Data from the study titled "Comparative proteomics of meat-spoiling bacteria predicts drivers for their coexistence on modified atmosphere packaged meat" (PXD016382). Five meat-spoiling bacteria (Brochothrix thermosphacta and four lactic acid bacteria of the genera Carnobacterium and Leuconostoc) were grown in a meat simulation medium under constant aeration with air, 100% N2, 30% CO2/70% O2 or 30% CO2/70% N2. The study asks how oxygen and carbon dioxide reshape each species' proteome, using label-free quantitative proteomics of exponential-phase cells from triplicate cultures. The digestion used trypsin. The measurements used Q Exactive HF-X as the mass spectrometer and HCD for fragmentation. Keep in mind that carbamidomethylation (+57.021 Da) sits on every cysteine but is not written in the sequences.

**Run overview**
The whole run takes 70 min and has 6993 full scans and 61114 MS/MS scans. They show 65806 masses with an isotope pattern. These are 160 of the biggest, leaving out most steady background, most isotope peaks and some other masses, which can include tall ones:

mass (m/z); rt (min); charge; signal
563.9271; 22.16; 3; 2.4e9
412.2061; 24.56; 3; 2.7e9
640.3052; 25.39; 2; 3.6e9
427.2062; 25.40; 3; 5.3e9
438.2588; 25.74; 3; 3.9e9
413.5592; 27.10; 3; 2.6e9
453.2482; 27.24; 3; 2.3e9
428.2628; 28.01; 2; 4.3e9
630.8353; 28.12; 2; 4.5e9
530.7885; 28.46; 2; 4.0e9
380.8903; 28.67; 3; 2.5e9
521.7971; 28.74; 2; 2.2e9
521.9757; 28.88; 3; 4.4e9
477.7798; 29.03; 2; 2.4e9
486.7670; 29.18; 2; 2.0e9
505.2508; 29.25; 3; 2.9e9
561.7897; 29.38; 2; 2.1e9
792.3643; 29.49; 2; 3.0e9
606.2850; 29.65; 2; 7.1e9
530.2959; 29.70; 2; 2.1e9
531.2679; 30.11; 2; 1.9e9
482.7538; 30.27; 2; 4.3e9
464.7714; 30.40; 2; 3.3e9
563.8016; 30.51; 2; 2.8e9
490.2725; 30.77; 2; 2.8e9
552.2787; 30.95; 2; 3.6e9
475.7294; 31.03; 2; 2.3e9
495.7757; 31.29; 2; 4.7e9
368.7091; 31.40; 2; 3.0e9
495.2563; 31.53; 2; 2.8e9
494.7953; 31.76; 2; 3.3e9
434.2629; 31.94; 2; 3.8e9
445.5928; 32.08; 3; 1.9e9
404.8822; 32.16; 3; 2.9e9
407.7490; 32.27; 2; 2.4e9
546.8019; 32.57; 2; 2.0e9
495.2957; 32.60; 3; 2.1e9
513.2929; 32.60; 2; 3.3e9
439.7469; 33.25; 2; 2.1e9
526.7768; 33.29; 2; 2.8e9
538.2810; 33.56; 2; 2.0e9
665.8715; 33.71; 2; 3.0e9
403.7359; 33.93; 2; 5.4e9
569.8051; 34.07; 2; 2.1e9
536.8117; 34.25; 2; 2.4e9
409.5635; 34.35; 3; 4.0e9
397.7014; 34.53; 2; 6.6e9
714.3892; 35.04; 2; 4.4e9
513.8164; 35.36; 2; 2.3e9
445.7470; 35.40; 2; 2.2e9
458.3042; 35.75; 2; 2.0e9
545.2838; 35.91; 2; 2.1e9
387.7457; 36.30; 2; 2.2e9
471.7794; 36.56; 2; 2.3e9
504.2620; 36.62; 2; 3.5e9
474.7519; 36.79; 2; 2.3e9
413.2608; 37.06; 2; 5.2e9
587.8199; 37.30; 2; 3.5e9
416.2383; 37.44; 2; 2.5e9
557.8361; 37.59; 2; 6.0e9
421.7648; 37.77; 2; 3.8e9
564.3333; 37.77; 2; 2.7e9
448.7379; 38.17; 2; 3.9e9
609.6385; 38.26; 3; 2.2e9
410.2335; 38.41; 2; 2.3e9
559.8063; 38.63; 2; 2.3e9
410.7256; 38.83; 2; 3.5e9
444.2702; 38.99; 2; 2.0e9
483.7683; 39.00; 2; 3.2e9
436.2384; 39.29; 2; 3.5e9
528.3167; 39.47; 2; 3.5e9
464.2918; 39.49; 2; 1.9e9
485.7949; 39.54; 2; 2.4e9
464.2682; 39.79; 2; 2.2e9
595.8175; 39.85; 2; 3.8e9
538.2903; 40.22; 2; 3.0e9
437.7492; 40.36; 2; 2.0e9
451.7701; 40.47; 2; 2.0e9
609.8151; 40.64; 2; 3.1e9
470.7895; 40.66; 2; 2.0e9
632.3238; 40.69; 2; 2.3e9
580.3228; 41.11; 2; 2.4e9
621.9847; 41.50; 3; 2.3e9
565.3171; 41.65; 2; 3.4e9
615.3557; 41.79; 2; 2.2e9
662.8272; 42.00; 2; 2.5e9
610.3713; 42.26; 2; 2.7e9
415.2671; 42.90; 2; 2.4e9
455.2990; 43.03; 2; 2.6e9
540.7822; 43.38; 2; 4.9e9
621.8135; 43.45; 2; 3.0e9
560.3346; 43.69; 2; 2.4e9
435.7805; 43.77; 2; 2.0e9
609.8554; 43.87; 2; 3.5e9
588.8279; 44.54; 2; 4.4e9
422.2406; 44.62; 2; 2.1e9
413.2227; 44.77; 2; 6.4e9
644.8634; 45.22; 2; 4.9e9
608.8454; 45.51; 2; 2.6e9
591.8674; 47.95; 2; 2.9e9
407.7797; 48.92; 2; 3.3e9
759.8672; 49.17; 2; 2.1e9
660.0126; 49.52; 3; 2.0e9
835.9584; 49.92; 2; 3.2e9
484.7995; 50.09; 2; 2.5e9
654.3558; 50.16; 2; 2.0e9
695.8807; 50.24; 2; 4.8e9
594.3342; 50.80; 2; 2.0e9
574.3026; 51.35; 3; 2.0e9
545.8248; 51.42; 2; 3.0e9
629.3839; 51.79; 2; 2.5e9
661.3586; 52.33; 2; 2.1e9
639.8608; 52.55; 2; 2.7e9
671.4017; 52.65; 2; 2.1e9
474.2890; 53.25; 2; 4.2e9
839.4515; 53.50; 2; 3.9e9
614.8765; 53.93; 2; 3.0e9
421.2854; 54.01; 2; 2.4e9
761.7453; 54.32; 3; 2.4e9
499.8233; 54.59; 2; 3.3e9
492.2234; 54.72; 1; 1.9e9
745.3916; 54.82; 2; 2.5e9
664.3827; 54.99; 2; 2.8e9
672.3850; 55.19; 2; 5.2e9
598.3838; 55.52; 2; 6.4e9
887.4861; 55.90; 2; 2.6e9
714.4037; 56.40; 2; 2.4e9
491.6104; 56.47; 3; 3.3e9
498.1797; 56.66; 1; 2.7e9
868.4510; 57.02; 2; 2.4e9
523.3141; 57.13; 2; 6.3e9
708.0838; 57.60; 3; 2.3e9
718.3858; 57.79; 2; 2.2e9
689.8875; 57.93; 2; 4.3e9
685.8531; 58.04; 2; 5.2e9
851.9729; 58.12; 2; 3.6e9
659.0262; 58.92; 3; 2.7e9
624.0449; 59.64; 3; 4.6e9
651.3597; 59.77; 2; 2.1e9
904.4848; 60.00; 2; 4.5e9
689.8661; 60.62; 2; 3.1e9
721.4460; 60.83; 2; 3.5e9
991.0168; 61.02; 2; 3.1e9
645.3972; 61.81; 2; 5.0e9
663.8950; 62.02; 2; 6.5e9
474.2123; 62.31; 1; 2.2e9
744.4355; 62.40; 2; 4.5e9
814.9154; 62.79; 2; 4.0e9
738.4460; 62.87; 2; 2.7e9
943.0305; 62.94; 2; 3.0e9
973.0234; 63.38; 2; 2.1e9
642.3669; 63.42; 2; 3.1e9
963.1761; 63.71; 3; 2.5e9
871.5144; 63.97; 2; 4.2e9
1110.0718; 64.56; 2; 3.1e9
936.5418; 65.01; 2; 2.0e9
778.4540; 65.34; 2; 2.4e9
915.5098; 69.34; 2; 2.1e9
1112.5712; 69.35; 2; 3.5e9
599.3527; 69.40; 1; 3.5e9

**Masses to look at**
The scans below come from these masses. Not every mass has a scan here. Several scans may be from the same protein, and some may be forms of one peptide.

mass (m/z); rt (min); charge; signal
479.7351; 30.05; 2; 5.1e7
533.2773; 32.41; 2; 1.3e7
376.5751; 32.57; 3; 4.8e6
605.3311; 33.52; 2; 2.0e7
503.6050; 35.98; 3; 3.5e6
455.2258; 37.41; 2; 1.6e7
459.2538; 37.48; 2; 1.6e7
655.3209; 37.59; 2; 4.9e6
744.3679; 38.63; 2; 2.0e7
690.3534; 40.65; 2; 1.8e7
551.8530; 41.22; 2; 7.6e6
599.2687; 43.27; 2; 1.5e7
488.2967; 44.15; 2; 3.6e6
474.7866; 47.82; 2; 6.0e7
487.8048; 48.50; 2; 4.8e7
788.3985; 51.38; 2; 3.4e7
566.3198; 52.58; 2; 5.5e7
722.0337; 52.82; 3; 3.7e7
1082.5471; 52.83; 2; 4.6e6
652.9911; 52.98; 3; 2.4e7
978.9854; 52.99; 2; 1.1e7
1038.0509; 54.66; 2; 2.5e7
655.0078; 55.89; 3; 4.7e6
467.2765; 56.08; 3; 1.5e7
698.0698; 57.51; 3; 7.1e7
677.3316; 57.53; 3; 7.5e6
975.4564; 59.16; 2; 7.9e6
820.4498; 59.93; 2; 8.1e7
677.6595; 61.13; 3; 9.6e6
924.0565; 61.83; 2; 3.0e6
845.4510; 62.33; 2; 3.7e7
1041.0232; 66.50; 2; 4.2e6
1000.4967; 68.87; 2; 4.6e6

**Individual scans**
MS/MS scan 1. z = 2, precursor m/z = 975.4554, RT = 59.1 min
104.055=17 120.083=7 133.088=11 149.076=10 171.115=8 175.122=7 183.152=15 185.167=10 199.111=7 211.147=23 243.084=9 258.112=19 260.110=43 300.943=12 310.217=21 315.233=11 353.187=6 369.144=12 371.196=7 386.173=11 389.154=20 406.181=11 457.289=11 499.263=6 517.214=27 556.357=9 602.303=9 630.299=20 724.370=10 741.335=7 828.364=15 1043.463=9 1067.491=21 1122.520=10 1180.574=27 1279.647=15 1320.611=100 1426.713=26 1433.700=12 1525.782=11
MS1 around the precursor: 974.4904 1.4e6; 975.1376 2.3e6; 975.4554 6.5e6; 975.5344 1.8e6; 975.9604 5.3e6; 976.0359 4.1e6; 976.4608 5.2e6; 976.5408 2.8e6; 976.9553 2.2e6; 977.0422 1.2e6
Labelled peaks: 741.335 y6; 828.364 y7; 1320.611 y11; 1433.700 y12; 260.110 b2; 389.154 b3; 517.214 b4; 630.299 b5; 243.084 b2-NH3; 602.303 a5; 171.115 internal PT-CO; 183.152 internal LP-CO; 199.111 internal PT; 211.147 internal LP; 258.112 internal QE; 353.187 internal EQL-H2O; 371.196 internal EQL; 386.173 internal QEQ; 104.055 imm M; 120.083 imm F
Proposed peptide: MQEQLPTFFSSNFDMK
Reliability: 0.90
Other possibilities: none found
Likely interfering peptide: LTPIVFVINNDGYTVER, charge 2, m/z 975.53; its peaks: 175.122 y1; 724.370 y6; 1067.491 y9; 1180.574 y10; 1279.647 y11; 1426.713 y12; 1525.782 y13

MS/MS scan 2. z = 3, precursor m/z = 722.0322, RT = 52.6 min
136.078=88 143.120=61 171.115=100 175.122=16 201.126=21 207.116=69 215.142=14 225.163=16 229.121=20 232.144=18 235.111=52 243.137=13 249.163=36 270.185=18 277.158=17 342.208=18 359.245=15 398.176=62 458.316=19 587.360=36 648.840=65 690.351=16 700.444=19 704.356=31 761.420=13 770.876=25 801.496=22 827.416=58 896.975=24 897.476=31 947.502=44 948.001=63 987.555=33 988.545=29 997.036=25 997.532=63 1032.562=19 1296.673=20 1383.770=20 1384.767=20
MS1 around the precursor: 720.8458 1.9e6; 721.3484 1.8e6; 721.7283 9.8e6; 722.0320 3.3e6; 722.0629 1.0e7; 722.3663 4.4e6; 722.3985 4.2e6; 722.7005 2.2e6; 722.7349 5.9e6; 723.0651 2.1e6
Labelled peaks: 175.122 y1; 359.245 y3; 690.351 y6; 827.416 y7; 1296.673 y12; 648.840 y12²⁺; 770.876 y14²⁺; 235.111 b2; 398.176 b3; 704.356 y13-H2O²⁺; 207.116 a2; 201.126 internal LD-CO; 229.121 internal LD; 249.163 internal YI-CO; 277.158 internal YI; 342.208 internal ILD; 136.078 imm Y
Proposed peptide: SFYILDEPTTGLHTDDIAR
Reliability: 0.90
Other possibilities: none found
Likely interfering peptide: VAVTGQSHGPELGETIELLGR, charge 3, m/z 721.73; its peaks: 171.115 b2; 232.144 y2; 270.185 b3; 458.316 y4; 587.360 y5; 700.444 y6; 801.496 y7; 987.555 y9; 1383.770 y13

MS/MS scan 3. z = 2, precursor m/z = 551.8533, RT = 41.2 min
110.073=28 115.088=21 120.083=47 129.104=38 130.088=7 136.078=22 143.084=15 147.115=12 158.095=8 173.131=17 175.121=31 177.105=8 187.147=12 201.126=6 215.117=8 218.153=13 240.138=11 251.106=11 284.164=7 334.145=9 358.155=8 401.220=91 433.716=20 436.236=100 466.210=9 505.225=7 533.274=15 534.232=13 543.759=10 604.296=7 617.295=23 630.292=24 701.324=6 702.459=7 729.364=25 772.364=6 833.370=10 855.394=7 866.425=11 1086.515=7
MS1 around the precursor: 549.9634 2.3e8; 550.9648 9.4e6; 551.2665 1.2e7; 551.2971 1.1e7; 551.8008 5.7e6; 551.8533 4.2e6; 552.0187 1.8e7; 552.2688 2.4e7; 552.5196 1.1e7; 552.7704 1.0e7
Labelled peaks: 147.115 y1; 702.459 y6; 130.088 y1-NH3; 284.164 b3-H2O
Proposed peptide: STLVNSILKK
Reliability: 0.60
Other possibilities: none found

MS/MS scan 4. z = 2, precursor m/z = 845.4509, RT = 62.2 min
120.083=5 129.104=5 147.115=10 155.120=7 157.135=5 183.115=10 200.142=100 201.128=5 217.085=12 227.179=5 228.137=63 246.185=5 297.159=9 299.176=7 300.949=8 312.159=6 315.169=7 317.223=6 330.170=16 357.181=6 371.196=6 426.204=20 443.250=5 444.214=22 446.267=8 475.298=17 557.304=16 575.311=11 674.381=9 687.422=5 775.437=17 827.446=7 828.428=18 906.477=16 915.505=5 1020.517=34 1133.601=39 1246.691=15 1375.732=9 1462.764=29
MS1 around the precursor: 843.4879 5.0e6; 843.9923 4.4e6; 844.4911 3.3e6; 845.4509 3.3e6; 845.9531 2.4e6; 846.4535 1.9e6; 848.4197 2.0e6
Labelled peaks: 147.115 y1; 246.185 y2; 317.223 y3; 446.267 y4; 575.311 y5; 674.381 y6; 775.437 y7; 906.477 y8; 1020.517 y9; 1133.601 y10; 1246.691 y11; 1375.732 y12; 1462.764 y13; 228.137 b2; 315.169 b3; 444.214 b4; 557.304 b5; 129.104 y1-H2O; 297.159 b3-H2O; 426.204 b4-H2O; 200.142 a2; 183.115 internal IS-H2O; 201.128 internal IS; 217.085 internal SE; 227.179 internal IL; 312.159 internal ISE-H2O; 330.170 internal ISE
Proposed peptide: NISEILNMTVEEAVK
Reliability: 0.99
Other possibilities: none found

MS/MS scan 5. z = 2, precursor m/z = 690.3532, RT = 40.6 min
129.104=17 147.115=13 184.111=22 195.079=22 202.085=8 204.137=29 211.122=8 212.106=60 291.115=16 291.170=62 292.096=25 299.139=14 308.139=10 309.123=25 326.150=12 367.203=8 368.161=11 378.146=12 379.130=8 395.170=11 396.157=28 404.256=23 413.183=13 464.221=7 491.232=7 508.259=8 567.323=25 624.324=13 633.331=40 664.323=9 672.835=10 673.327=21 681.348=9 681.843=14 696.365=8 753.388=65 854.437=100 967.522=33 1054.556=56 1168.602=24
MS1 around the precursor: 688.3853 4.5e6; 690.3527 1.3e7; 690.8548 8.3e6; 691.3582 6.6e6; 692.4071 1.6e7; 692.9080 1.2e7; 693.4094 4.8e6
Labelled peaks: 147.115 y1; 204.137 y2; 291.170 y3; 404.256 y4; 567.323 y5; 696.365 y6; 753.388 y7; 854.437 y8; 967.522 y9; 1054.556 y10; 1168.602 y11; 633.331 y12²⁺; 212.106 b2; 326.150 b3; 413.183 b4; 129.104 y1-H2O; 624.324 y12-H2O²⁺; 195.079 b2-NH3; 308.139 b3-H2O; 309.123 b3-NH3; 395.170 b4-H2O; 396.157 b4-NH3; 508.259 b5-H2O; 184.111 a2; 681.348 prec-H2O²⁺; 681.843 prec-NH3²⁺; 202.085 internal NS; 299.139 internal PNS
Proposed peptide: NPNSLTGEYLSGK
Reliability: 0.99
Other possibilities: none found

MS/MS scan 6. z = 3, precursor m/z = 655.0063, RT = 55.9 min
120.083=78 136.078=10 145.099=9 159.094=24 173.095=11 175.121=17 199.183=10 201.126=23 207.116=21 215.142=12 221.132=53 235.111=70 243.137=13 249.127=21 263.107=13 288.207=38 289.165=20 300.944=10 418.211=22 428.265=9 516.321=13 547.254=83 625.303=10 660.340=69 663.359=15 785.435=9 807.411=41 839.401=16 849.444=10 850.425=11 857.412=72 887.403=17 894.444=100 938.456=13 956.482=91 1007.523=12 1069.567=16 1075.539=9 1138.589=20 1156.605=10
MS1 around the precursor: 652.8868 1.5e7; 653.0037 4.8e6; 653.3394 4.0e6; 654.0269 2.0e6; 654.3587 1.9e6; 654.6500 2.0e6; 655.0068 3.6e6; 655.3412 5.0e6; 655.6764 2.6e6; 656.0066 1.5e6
Labelled peaks: 175.121 y1; 289.165 y2; 418.211 y3; 547.254 y4; 660.340 y5; 807.411 y6; 894.444 y7; 1007.523 y8; 857.412 b7; 956.482 b8; 1069.567 b9; 1156.605 b10; 839.401 b7-H2O; 1138.589 b10-H2O; 201.126 a2; 207.116 internal SF-CO; 215.142 internal IE-CO; 235.111 internal SF; 243.137 internal IE; 120.083 imm F
Proposed peptide: EVLRDEDVISFIEENR
Reliability: 0.99
Other possibilities: none found

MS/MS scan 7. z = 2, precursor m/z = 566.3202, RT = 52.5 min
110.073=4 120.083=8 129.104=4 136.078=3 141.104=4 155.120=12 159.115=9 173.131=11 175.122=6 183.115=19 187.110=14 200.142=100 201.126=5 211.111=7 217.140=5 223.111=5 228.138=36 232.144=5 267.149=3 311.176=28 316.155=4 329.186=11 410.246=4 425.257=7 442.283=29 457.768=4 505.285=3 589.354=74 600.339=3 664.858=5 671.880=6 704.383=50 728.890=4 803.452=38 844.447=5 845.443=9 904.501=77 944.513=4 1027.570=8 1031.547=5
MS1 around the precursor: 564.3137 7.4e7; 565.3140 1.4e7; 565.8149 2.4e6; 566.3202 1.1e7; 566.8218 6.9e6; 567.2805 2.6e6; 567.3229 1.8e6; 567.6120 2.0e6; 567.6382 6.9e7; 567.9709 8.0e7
Labelled peaks: 175.122 y1; 232.144 y2; 442.283 y4; 589.354 y5; 704.383 y6; 803.452 y7; 904.501 y8; 228.138 b2; 329.186 b3; 425.257 y4-NH3; 211.111 b2-NH3; 311.176 b3-H2O; 410.246 b4-H2O; 200.142 a2; 173.131 internal TV-CO; 183.115 internal TV-H2O; 201.126 internal TV; 316.155 internal TVD; 120.083 imm F
Proposed peptide: NLTVDFPIGR
Reliability: 0.99
Other possibilities: none found

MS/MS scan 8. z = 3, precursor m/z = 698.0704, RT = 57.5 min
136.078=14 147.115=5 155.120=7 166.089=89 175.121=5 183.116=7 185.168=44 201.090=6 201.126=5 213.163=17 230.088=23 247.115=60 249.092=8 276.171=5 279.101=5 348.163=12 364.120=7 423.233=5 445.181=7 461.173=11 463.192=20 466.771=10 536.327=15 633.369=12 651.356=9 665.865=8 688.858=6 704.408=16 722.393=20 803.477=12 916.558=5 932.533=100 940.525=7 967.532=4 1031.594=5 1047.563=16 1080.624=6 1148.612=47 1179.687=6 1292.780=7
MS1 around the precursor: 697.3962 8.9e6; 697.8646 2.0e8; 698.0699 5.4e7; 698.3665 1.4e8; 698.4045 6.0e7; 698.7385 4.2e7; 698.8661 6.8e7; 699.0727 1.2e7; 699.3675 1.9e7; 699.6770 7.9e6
Labelled peaks: 147.115 y1; 967.532 y8; 1080.624 y9; 1179.687 y10; 1292.780 y11; 940.525 y17²⁺; 213.163 b2; 185.168 a2
Proposed peptide: LVESGNTVLVIEHNLDVIK
Reliability: 0.90
Other possibilities: none found
Likely interfering peptide: VM[Oxidation]TDPIADFLTR, charge 2, m/z 697.86; its peaks: 175.121 y1; 247.115 b2; 276.171 y2; 348.163 b3; 463.192 b4; 536.327 y4; 651.356 y5; 722.393 y6; 932.533 y8; 1047.563 y9; 1148.612 y10

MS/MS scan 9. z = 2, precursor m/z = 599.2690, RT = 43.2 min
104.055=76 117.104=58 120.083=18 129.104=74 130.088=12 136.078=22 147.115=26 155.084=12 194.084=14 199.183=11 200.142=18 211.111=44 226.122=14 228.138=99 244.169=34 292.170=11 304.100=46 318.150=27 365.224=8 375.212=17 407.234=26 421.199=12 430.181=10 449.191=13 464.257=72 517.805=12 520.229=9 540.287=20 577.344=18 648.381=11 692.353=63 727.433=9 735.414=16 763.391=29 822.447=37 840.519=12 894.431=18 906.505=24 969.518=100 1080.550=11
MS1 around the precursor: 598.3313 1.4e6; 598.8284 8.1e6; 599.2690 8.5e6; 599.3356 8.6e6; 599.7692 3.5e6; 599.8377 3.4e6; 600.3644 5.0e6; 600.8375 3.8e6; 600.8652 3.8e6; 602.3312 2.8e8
Labelled peaks: 147.115 y1; 244.169 y2; 375.212 y3; 692.353 y6; 763.391 y7; 894.431 y8; 304.100 b3; 129.104 y1-H2O; 130.088 y1-NH3; 226.122 internal APG; 318.150 internal PGY; 449.191 internal PGYM; 104.055 imm M; 136.078 imm Y
Proposed peptide: DGMMAPGYMPK
Reliability: 0.99
Other possibilities: none found
Likely interfering peptide: VQFSSAIGPYK, charge 2, m/z 598.83; its peaks: 228.138 b2; 407.234 y3; 464.257 y4; 577.344 y5; 648.381 y6; 735.414 y7; 822.447 y8; 969.518 y9

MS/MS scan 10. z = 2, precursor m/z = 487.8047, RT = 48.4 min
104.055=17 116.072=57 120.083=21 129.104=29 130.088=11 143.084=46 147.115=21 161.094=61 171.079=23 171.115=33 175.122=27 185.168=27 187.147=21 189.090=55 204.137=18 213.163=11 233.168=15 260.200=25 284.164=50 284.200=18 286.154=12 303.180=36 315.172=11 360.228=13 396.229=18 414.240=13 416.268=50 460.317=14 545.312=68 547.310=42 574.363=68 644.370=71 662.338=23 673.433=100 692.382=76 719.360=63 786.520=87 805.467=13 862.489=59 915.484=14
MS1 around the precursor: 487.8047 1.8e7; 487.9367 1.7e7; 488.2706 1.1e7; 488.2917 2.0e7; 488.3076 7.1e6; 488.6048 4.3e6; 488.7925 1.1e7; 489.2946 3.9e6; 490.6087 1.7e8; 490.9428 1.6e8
Labelled peaks: 147.115 y1; 260.200 y2; 460.317 y4; 574.363 y5; 673.433 y6; 786.520 y7; 189.090 b2; 129.104 y1-H2O; 130.088 y1-NH3; 171.079 b2-H2O; 284.164 b3-H2O; 161.094 a2; 315.172 internal NSI; 414.240 internal LVNS
Proposed peptide: STLVNSILK
Reliability: 0.99
Other possibilities: none found
Likely interfering peptide: KLSISDVGDMIQR, charge 3, m/z 487.94; its peaks: 175.122 y1; 303.180 y2; 416.268 y3; 547.310 y4; 644.370 b6; 662.338 y5; 719.360 y6; 915.484 b9

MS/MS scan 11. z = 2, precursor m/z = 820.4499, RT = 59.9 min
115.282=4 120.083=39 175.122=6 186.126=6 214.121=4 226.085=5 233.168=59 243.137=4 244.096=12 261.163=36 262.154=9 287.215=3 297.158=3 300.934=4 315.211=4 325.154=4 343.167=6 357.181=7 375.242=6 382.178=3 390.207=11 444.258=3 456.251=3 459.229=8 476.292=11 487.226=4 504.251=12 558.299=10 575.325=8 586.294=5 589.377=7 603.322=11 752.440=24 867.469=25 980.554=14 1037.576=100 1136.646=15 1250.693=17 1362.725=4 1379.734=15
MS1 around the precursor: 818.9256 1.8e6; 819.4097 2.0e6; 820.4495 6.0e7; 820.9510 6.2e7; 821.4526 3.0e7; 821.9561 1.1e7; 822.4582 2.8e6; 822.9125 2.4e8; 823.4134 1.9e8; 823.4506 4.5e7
Labelled peaks: 175.122 y1; 262.154 y2; 375.242 y3; 476.292 y4; 589.377 y5; 752.440 y6; 867.469 y7; 980.554 y8; 1037.576 y9; 1136.646 y10; 1250.693 y11; 1379.734 y12; 261.163 b2; 390.207 b3; 504.251 b4; 603.322 b5; 487.226 b4-NH3; 586.294 b5-NH3; 233.168 a2; 575.325 a5; 186.126 internal NV-CO; 214.121 internal NV; 226.085 internal EN-H2O; 243.137 internal LE; 244.096 internal EN; 325.154 internal ENV-H2O; 343.167 internal ENV; 357.181 internal LEN; 456.251 internal LENV; 120.083 imm F
Proposed peptide: FLENVGLDYLTLSR
Reliability: 0.99
Other possibilities: none found

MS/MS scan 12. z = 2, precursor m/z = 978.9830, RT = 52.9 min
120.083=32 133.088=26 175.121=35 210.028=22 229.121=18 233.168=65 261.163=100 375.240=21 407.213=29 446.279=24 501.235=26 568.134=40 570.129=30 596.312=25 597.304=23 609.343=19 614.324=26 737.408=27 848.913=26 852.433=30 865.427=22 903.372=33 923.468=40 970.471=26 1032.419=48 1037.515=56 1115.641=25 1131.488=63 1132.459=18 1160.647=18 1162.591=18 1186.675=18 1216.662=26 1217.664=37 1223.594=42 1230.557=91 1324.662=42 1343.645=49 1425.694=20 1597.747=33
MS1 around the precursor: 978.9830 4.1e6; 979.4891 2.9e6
Labelled peaks: 175.121 y1; 407.213 y3; 903.372 y7; 1032.419 y8; 1131.488 y9; 1230.557 y10; 1343.645 y11; 229.121 b2; 501.235 b5; 614.324 b6; 596.312 b6-H2O; 970.471 prec-NH3²⁺
Proposed peptide: DLGNTLIVVEHDEDTMR
Reliability: 0.99
Other possibilities: none found

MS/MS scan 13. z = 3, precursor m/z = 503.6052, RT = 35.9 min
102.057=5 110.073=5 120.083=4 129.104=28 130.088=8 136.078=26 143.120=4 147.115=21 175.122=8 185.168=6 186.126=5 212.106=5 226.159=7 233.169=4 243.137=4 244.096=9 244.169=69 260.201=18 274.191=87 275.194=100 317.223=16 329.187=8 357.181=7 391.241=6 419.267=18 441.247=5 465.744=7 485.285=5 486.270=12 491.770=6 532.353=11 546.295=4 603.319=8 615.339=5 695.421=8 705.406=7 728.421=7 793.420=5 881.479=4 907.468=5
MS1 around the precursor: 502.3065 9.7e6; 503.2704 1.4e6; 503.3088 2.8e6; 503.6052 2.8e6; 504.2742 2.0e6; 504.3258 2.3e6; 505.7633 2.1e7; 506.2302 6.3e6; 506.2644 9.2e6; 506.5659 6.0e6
Labelled peaks: 147.115 y1; 419.267 y4; 532.353 y5; 695.421 y6; 881.479 y8; 441.247 y8²⁺; 491.770 y9²⁺; 212.106 b2; 129.104 y1-H2O; 130.088 y1-NH3; 102.057 imm E; 136.078 imm Y
Proposed peptide: NPNSLTGEYLSGKK selected as M+1
Reliability: 0.99
Other possibilities: none found

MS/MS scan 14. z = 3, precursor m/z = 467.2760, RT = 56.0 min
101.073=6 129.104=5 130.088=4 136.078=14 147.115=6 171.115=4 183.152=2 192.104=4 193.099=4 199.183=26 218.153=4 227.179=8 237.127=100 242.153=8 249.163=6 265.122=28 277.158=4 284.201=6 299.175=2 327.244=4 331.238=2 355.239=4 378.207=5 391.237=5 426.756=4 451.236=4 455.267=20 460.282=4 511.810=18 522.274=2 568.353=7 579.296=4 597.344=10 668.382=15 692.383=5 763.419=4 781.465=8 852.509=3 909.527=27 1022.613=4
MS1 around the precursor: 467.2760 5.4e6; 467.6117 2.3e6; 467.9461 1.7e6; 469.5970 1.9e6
Labelled peaks: 147.115 y1; 218.153 y2; 331.238 y3; 460.282 y4; 597.344 y5; 299.175 y5²⁺; 668.382 y6; 781.465 y7; 391.237 y7²⁺; 852.509 y8; 426.756 y8²⁺; 909.527 y9; 455.267 y9²⁺; 1022.613 y10; 511.810 y10²⁺; 568.353 y11²⁺; 265.122 b2; 378.207 b3; 129.104 y1-H2O; 130.088 y1-NH3; 237.127 a2; 171.115 internal LG; 199.183 internal LL-CO; 227.179 internal LL; 242.153 internal LGA; 249.163 internal YL-CO; 277.158 internal YL; 284.201 internal LLG; 355.239 internal LLGA; 451.236 internal LAHE; 136.078 imm Y
Proposed peptide: TYLLGALAHELAK
Reliability: 0.99
Other possibilities: none found

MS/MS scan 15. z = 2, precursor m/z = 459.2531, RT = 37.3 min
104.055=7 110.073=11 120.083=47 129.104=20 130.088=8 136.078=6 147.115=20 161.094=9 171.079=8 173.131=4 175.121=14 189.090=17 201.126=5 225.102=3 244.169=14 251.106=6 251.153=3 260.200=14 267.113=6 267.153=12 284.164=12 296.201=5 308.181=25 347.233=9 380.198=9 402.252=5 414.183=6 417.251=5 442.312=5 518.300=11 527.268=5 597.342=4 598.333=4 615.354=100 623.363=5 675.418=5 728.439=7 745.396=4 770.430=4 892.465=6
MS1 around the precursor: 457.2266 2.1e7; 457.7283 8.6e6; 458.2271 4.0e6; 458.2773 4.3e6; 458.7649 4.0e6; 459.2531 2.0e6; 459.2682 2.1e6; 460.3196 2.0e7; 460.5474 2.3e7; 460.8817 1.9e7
Labelled peaks: 147.115 y1; 244.169 y2; 623.363 y5; 770.430 y6; 130.088 y1-NH3; 267.153 a2; 110.073 imm H; 120.083 imm F
Proposed peptide: FFEHIPK
Reliability: 0.98
Other possibilities: none found

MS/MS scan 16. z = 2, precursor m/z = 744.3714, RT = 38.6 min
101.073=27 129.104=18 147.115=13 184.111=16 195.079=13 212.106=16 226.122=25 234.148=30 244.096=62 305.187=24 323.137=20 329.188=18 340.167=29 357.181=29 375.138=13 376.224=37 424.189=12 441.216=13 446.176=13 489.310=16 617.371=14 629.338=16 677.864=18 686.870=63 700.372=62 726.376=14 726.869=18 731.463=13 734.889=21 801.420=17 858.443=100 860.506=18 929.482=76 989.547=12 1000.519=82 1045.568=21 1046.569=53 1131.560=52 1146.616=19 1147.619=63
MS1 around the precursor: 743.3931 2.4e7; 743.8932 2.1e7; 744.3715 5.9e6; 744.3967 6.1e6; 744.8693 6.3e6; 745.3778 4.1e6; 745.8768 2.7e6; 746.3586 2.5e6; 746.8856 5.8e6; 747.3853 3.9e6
Labelled peaks: 700.372 y6; 801.420 y7; 858.443 y8; 929.482 y9; 1000.519 y10; 1131.560 y11; 244.096 b3; 357.181 b4; 329.188 a4
Proposed peptide: GGEIMAAGTPAEVER
Reliability: 0.99
Other possibilities: none found

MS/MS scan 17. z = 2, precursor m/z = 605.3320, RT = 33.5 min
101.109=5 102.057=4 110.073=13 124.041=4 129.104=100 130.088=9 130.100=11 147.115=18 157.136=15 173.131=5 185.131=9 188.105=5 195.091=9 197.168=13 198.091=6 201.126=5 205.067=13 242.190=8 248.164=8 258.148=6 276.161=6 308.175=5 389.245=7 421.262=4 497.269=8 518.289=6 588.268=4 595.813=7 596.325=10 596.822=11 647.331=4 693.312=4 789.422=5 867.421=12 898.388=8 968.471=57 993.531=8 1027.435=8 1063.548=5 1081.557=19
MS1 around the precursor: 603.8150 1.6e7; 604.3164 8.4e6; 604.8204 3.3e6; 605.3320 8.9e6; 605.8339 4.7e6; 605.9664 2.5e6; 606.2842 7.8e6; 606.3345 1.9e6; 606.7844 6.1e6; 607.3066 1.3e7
Labelled peaks: 147.115 y1; 276.161 y2; 389.245 y3; 518.289 y4; 647.331 y5; 867.421 y7; 968.471 y8; 1081.557 y9; 242.190 b2; 1063.548 b9; 129.104 y1-H2O; 130.088 y1-NH3; 258.148 y2-H2O; 101.109 a1; 596.325 prec-H2O²⁺; 596.822 prec-NH3²⁺; 102.057 imm E
Proposed peptide: KITGYEELEK
Reliability: 0.99
Other possibilities: none found

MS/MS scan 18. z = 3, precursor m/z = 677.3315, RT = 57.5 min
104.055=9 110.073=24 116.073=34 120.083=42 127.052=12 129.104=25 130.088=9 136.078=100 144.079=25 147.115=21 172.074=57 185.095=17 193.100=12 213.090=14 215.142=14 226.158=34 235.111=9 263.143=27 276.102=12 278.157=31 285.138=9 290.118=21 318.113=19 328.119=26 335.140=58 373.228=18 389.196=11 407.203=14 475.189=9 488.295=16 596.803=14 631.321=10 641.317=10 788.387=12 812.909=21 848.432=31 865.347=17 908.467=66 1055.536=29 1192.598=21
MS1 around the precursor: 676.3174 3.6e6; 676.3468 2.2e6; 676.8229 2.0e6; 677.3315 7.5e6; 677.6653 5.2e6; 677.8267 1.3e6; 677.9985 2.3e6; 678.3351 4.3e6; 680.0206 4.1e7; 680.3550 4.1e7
Labelled peaks: 147.115 y1; 278.157 y2; 407.203 y3; 908.467 y8; 1055.536 y9; 1192.598 y10; 596.803 y10²⁺; 812.909 y14²⁺; 848.432 y15²⁺; 172.074 b2; 335.140 b3; 129.104 y1-H2O; 130.088 y1-NH3; 318.113 b3-NH3; 144.079 a2; 185.095 internal PS; 215.142 internal TL; 235.111 internal YA; 285.138 internal HF; 631.321 internal PSFAVE; 104.055 imm M; 110.073 imm H; 120.083 imm F; 136.078 imm Y
Proposed peptide: NGYASTLMHFPSFAVEMK
Reliability: 0.99
Other possibilities: none found
Likely interfering peptide: DPDFDQFPKFP, charge 2, m/z 676.82; its peaks: 116.073 y1; 213.090 b2; 263.143 y2; 328.119 b3; 475.189 b4; 488.295 y4; 865.347 b7

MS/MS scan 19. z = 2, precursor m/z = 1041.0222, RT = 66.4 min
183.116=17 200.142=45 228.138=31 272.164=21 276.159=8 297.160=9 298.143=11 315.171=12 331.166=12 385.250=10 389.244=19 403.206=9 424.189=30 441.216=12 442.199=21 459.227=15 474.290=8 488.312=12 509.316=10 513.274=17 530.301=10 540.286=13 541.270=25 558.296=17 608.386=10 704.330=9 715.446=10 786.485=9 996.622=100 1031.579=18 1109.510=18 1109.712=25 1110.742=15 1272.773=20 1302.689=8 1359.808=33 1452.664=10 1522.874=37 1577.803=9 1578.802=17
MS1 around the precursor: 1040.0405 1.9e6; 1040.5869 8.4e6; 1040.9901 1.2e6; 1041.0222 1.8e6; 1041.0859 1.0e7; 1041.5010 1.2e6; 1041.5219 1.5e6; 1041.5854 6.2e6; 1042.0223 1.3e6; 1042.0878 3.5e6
Labelled peaks: 474.290 y3; 1109.510 y10; 1452.664 y13; 272.164 b3; 385.250 b4
Proposed peptide: SAILMLDDIGADSMSSWIR
Reliability: 0.90
Other possibilities: none found
Likely interfering peptide: QVSSGVYSYLPLANLVLEK, charge 2, m/z 1040.58; its peaks: 228.138 b2; 276.159 y2; 315.171 b3; 389.244 y3; 459.227 b5; 488.312 y4; 558.296 b6; 715.446 y6; 786.485 y7; 996.622 y9; 1109.712 y10; 1272.773 y11; 1359.808 y12; 1522.874 y13

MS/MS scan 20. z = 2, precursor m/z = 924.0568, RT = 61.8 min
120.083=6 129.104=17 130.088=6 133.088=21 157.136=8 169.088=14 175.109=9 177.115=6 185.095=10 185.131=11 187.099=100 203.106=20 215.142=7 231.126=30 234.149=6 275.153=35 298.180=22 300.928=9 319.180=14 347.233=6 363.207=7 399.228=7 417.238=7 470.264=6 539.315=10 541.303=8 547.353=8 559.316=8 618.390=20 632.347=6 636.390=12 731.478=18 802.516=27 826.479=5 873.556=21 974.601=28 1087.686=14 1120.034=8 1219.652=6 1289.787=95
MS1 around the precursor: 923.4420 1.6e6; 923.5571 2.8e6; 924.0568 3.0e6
Labelled peaks: no ion series assigned
Proposed peptide: unassigned

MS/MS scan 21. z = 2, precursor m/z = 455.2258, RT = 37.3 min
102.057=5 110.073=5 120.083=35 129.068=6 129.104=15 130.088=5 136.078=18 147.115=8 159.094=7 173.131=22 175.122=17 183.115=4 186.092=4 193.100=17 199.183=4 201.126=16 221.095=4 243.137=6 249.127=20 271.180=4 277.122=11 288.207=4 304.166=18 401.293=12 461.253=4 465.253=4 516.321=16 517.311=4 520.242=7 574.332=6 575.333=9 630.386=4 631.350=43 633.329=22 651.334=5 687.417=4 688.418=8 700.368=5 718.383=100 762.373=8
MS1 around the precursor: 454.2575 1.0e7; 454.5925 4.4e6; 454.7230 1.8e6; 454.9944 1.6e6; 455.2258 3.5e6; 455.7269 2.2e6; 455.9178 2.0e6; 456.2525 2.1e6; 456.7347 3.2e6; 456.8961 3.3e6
Labelled peaks: 175.122 y1; 304.166 y2; 520.242 y4; 633.329 y5; 762.373 y6; 277.122 b2; 249.127 a2; 102.057 imm E; 120.083 imm F
Proposed peptide: FELTDER
Reliability: 0.99
Other possibilities: none found

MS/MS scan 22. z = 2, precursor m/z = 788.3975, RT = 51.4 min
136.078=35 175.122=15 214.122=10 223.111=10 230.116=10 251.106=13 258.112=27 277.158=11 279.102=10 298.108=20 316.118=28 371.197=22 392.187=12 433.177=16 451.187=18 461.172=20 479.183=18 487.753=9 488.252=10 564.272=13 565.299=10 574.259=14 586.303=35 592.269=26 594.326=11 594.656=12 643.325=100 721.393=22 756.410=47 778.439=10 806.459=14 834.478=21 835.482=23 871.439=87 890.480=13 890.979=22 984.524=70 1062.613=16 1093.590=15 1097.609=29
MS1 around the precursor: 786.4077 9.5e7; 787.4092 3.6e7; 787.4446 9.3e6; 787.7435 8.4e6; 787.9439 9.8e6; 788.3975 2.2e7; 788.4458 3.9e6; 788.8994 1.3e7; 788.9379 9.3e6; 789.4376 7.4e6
Labelled peaks: 175.122 y1; 586.303 y6; 643.325 y7; 756.410 y8; 871.439 y9; 984.524 y10; 1097.609 y11; 316.118 b3; 479.183 b4; 592.269 b5; 298.108 b3-H2O; 461.172 b4-H2O; 574.259 b5-H2O; 451.187 a4; 564.272 a5; 251.106 internal DY-CO; 258.112 internal AGE; 277.158 internal YL; 279.102 internal DY; 392.187 internal DYL; 136.078 imm Y
Proposed peptide: EADYLIDIGPGAGER
Reliability: 0.99
Other possibilities: none found

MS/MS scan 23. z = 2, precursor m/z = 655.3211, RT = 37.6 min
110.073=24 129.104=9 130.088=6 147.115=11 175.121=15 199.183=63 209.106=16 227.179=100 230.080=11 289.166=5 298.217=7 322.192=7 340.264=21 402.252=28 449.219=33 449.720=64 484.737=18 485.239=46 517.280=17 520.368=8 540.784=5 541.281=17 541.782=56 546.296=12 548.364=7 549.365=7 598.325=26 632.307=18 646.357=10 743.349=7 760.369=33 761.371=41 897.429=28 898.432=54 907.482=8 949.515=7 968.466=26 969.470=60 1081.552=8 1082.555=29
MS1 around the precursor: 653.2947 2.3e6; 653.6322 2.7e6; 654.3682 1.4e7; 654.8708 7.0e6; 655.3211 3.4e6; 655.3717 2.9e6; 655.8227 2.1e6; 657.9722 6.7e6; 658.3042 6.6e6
Labelled peaks: 147.115 y1; 949.515 y8; 540.784 y9²⁺; 230.080 b2; 130.088 y1-NH3
Proposed peptide: NDMSEKLDMVK
Reliability: 0.90
Other possibilities: none found

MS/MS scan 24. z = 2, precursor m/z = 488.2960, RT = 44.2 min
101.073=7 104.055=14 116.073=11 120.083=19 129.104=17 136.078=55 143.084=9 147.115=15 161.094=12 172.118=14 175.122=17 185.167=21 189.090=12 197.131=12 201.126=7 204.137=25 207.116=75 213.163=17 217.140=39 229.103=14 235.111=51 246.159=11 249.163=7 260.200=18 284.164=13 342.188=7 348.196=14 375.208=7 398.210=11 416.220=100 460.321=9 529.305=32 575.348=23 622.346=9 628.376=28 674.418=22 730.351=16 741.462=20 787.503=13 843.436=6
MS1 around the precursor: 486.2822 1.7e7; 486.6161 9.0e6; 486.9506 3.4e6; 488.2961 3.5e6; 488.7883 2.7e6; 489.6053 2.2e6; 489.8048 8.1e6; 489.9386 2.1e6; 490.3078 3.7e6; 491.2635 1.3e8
Against scan 10, this peptide measures about 0.98 Da heavier. The peaks in common include scan 10's b2, y1, y2 and y4. Shifted by that mass: that scan's y5 to 575.348, y6 to 674.418, y7 to 787.503.
Labelled peaks: 147.115 y1; 260.200 y2; 460.321 y4; 575.348 y5; 674.418 y6; 787.503 y7; 189.090 b2; 129.104 y1-H2O; 284.164 b3-H2O; 161.094 a2
Proposed peptide: STLVN[Deamidated]SILK
Reliability: 0.99
Other possibilities: none found

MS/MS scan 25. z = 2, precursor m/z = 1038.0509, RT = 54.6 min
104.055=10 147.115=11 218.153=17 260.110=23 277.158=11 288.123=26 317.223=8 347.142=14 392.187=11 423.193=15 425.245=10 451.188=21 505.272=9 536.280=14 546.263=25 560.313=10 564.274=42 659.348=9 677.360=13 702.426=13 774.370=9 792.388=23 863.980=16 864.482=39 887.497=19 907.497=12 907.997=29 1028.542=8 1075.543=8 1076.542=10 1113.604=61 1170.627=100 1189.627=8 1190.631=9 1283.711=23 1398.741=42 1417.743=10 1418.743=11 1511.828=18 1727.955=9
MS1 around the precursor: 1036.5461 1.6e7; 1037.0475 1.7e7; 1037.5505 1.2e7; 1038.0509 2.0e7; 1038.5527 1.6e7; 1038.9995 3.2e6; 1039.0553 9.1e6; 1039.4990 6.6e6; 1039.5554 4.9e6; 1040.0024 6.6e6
Labelled peaks: 147.115 y1; 218.153 y2; 317.223 y3; 702.426 y8; 1113.604 y13; 1170.627 y14; 1283.711 y15; 1398.741 y16; 1511.828 y17; 288.123 b3; 451.188 b4; 564.274 b5; 677.360 b6; 792.388 b7; 546.263 b5-H2O; 659.348 b6-H2O; 774.370 b7-H2O; 423.193 a4; 536.280 a5; 277.158 internal YL; 392.187 internal DYL; 505.272 internal DYLI
Proposed peptide: TADYLIDLGPEGGAGGGTLVAK
Reliability: 0.99
Other possibilities: none found

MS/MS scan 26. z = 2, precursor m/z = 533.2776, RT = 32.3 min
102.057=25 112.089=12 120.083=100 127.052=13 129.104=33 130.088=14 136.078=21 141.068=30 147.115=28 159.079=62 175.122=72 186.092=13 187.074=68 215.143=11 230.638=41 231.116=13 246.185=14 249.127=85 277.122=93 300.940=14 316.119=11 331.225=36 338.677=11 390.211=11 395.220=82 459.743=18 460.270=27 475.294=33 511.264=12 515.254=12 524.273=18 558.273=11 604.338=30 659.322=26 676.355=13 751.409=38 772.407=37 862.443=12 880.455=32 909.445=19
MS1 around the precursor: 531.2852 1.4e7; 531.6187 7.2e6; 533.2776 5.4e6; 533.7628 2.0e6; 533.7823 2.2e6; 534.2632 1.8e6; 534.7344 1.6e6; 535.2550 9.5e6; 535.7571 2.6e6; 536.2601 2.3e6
Compared with scan 21, this peptide measures about 156.10 Da heavier. Shared peaks include that scan's b2 and y1. Shifted by that mass: scan 21's y2 to 460.270 (y3 here).
Labelled peaks: 175.122 y1; 331.225 y2; 460.270 y3; 338.677 y5²⁺; 395.220 y6²⁺; 459.743 y7²⁺; 277.122 b2; 390.211 b3; 558.273 y4-NH3; 659.322 y5-NH3; 772.407 y6-NH3; 249.127 a2; 524.273 prec-H2O²⁺; 215.143 internal LT; 102.057 imm E; 112.089 imm R-NH3; 120.083 imm F
Proposed peptide: FELTDERR
Reliability: 0.99
Other possibilities: none found
Likely interfering peptide: GEEFETQVK, charge 2, m/z 533.76; its peaks: 147.115 y1; 187.074 b2; 246.185 y2; 316.119 b3; 475.294 y4; 604.338 y5; 751.409 y6; 880.455 y7

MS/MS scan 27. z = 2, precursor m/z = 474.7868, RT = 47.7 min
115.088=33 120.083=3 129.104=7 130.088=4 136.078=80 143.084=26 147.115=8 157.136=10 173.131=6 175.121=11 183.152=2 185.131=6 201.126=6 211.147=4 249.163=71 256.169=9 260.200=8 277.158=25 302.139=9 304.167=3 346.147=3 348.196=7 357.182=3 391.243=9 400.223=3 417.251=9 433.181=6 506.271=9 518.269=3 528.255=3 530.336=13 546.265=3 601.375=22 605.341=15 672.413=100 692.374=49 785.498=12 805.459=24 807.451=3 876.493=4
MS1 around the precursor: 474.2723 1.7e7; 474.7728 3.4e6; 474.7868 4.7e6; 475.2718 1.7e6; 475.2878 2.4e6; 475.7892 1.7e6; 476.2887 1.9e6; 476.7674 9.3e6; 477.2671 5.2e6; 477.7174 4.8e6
Labelled peaks: 175.121 y1; 304.167 y2; 417.251 y3; 530.336 y4; 601.375 y5; 672.413 y6; 785.498 y7; 277.158 b2; 348.196 b3; 400.223 y3-NH3; 249.163 a2; 157.136 internal LA-CO; 185.131 internal LA; 136.078 imm Y
Proposed peptide: YLAAILER
Reliability: 0.99
Other possibilities: none found
Likely interfering peptide: AALSVDMLK, charge 2, m/z 474.27; its peaks: 143.084 b2; 147.115 y1; 256.169 b3; 260.200 y2; 391.243 y3; 506.271 y4; 605.341 y5; 692.374 y6; 805.459 y7; 876.493 y8

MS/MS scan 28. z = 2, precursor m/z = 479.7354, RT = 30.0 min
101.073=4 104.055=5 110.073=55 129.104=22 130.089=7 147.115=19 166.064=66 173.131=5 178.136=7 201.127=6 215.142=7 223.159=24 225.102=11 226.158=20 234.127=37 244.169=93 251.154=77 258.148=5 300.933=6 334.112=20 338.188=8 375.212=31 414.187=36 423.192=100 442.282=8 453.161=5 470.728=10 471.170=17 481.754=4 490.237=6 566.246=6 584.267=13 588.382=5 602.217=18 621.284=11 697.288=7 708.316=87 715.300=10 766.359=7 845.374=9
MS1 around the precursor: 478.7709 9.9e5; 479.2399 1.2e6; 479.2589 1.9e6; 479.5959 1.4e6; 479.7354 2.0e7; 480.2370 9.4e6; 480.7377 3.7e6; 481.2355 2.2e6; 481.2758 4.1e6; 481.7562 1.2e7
Labelled peaks: 147.115 y1; 244.169 y2; 375.212 y3; 490.237 y4; 621.284 y5; 708.316 y6; 845.374 y7; 423.192 y7²⁺; 251.154 b2; 338.188 b3; 715.300 b6; 129.104 y1-H2O; 130.089 y1-NH3; 226.158 y2-H2O; 414.187 y7-H2O²⁺; 566.246 b5-H2O; 697.288 b6-H2O; 223.159 a2; 470.728 prec-H2O²⁺; 225.102 internal HS; 334.112 internal SMD; 471.170 internal HSMD; 104.055 imm M; 110.073 imm H
Proposed peptide: IHSMDMPK
Reliability: 0.99
Other possibilities: none found

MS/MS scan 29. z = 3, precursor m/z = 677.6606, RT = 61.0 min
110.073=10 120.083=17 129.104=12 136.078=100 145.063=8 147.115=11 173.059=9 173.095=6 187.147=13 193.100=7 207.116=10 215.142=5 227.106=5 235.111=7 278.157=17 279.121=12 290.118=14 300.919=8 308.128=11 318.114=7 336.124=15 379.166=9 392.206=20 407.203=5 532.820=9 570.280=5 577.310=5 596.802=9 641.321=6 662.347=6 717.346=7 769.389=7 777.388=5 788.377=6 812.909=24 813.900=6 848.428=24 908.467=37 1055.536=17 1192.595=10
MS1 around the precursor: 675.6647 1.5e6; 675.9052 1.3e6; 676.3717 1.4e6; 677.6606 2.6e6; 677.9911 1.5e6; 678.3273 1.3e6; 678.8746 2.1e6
Compared with scan 18, the neutral mass is about 0.99 Da heavier. Shared peaks include scan 18's y2, y3, y8, y9, y10, y10²⁺, y14²⁺ and y15²⁺. Shifted by that mass: scan 18's b2 to 173.059, b3 to 336.124.
Labelled peaks: 147.115 y1; 278.157 y2; 407.203 y3; 577.310 y5; 908.467 y8; 1055.536 y9; 1192.595 y10; 596.802 y10²⁺; 769.389 y13²⁺; 812.909 y14²⁺; 848.428 y15²⁺; 173.059 b2; 336.124 b3; 129.104 y1-H2O; 318.114 b3-H2O; 145.063 a2; 308.128 a3; 187.147 internal TL-CO; 207.116 internal YA-CO; 215.142 internal TL; 235.111 internal YA; 379.166 internal GYAS; 110.073 imm H; 120.083 imm F; 136.078 imm Y
Proposed peptide: N[Deamidated]GYASTLMHFPSFAVEMK
Reliability: 0.98
Other possibilities: none found

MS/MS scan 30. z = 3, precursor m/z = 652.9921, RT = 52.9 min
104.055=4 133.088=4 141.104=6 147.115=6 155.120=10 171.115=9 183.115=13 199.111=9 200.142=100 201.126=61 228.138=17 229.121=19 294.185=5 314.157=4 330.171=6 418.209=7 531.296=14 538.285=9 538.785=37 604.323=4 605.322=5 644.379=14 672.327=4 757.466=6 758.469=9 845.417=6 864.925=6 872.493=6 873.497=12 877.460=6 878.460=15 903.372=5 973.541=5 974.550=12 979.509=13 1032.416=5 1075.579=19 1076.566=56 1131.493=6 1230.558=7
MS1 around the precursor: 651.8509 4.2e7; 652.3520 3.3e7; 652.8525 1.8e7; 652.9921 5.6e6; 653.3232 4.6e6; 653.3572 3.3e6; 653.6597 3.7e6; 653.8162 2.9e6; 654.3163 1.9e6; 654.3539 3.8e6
Same neutral mass as scan 12, in a different charge state and at about the same time. Recurring here: that scan's b2, y7, y8, y9 and y10.
Labelled peaks: 903.372 y7; 1032.416 y8; 1131.493 y9; 1230.558 y10; 672.327 y11²⁺; 864.925 y15²⁺; 229.121 b2; 201.126 a2; 104.055 imm M
Proposed peptide: DLGNTLIVVEHDEDTMR
Reliability: 0.90
Other possibilities: none found
Likely interfering peptide: DLTTDLIINER, charge 2, m/z 651.86; its peaks: 330.171 b3; 418.209 y3; 531.296 y4; 644.379 y5; 757.466 y6; 872.493 y7; 973.541 y8

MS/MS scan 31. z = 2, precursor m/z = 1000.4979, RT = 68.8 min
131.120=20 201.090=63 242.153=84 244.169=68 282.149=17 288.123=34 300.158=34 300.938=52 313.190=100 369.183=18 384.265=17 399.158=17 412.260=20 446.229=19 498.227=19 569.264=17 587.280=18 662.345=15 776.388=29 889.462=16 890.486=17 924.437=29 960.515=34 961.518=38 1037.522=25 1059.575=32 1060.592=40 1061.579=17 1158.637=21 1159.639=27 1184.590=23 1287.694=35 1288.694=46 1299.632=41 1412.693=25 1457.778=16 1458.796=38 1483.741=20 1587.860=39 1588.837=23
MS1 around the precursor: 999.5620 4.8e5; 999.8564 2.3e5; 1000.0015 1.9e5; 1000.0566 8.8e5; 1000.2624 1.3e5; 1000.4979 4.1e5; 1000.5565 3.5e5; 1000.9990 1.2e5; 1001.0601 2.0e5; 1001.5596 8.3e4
Labelled peaks: 244.169 y2; 446.229 y4; 924.437 y8; 1037.522 y9; 1184.590 y10; 1299.632 y11; 1412.693 y12; 1483.741 y13; 201.090 b2; 300.158 b3; 282.149 b3-H2O; 369.183 b4-H2O; 498.227 b5-H2O; 569.264 b6-H2O; 288.123 internal SEA
Proposed peptide: EAVSEALDFIDSYLSDPK selected as M+1
Reliability: 0.99
Other possibilities: none found

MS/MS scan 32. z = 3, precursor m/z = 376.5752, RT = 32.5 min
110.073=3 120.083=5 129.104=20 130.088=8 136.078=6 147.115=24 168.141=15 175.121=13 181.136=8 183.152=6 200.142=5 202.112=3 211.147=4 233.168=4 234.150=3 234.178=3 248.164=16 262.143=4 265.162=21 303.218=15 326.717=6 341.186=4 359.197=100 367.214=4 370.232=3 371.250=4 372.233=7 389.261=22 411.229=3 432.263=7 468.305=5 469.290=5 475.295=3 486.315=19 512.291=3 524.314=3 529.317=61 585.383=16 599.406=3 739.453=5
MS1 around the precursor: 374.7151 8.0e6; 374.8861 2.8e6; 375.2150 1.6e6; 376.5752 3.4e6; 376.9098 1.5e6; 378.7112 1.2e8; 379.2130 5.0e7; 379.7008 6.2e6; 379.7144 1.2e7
Labelled peaks: 175.121 y1; 303.218 y2; 432.263 y3; 529.317 y4; 265.162 y4²⁺; 739.453 y6; 370.232 y6²⁺; 389.261 b3; 486.315 b4; 599.406 b5; 512.291 y4-NH3; 371.250 b3-H2O; 372.233 b3-NH3; 468.305 b4-H2O; 469.290 b4-NH3; 183.152 internal IP-CO; 211.147 internal IP; 120.083 imm F
Proposed peptide: KFIPIPEKR
Reliability: 0.99
Other possibilities: none found

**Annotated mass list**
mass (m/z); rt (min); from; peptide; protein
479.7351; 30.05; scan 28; IHSMDMPK; dnaI
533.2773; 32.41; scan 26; FELTDERR; dnaI
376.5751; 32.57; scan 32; KFIPIPEKR; uvrA
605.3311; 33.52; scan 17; KITGYEELEK; uvrA
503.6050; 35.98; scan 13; NPNSLTGEYLSGKK selected as M+1; uvrA
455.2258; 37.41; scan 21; FELTDER; dnaI
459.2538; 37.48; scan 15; FFEHIPK; uvrA
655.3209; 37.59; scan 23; NDMSEKLDMVK; dnaI
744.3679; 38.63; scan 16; GGEIMAAGTPAEVER; uvrA
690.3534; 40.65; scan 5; NPNSLTGEYLSGK; uvrA
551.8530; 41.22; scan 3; STLVNSILKK (uncertain); uvrA, if the peptide is right
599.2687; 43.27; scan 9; DGMMAPGYMPK; dnaI
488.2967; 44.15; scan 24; STLVN[Deamidated]SILK; uvrA
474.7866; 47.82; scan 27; YLAAILER; uvrA
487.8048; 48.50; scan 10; STLVNSILK; uvrA
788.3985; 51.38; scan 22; EADYLIDIGPGAGER; uvrA
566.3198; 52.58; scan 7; NLTVDFPIGR; uvrA
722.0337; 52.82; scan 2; SFYILDEPTTGLHTDDIAR; uvrA
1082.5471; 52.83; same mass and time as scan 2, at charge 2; SFYILDEPTTGLHTDDIAR; uvrA
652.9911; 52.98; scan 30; DLGNTLIVVEHDEDTMR; uvrA
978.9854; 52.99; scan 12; DLGNTLIVVEHDEDTMR; uvrA
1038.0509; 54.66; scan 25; TADYLIDLGPEGGAGGGTLVAK; uvrA
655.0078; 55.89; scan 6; EVLRDEDVISFIEENR; dnaI
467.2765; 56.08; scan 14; TYLLGALAHELAK; dnaI
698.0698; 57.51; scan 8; LVESGNTVLVIEHNLDVIK; uvrA
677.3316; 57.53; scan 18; NGYASTLMHFPSFAVEMK; dnaI
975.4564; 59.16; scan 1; MQEQLPTFFSSNFDMK; dnaI
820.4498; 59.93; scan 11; FLENVGLDYLTLSR; uvrA
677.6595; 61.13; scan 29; N[Deamidated]GYASTLMHFPSFAVEMK; dnaI
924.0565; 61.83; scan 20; unknown; -
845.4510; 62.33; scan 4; NISEILNMTVEEAVK; uvrA
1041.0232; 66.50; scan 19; SAILMLDDIGADSMSSWIR; dnaI
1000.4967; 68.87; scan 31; EAVSEALDFIDSYLSDPK selected as M+1; dnaI

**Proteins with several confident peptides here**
- Scans 1, 6, 9, 14, 18, 19, 21, 23, 26, 28, 29 and 31: 11 peptides of Primosomal protein DnaI (dnaI, A0AAW8RCI9). These scans cover residues 27-42, 71-81, 112-119, 129-154, 171-201, 207-217, 219-237 and 249-264 of its 308 residues.
- Scans 2, 4, 5, 7, 8, 10, 11, 12, 13, 15, 16, 17, 22, 24, 25, 27, 30 and 32: 16 peptides of UvrABC system protein A (uvrA, A0A2R7ZYT8). These scans cover residues 469-482, 536-604, 624-633, 646-654, 673-682, 782-803, 850-868, 876-916 and 933-940 of its 947 residues. Scan 3 may belong here too.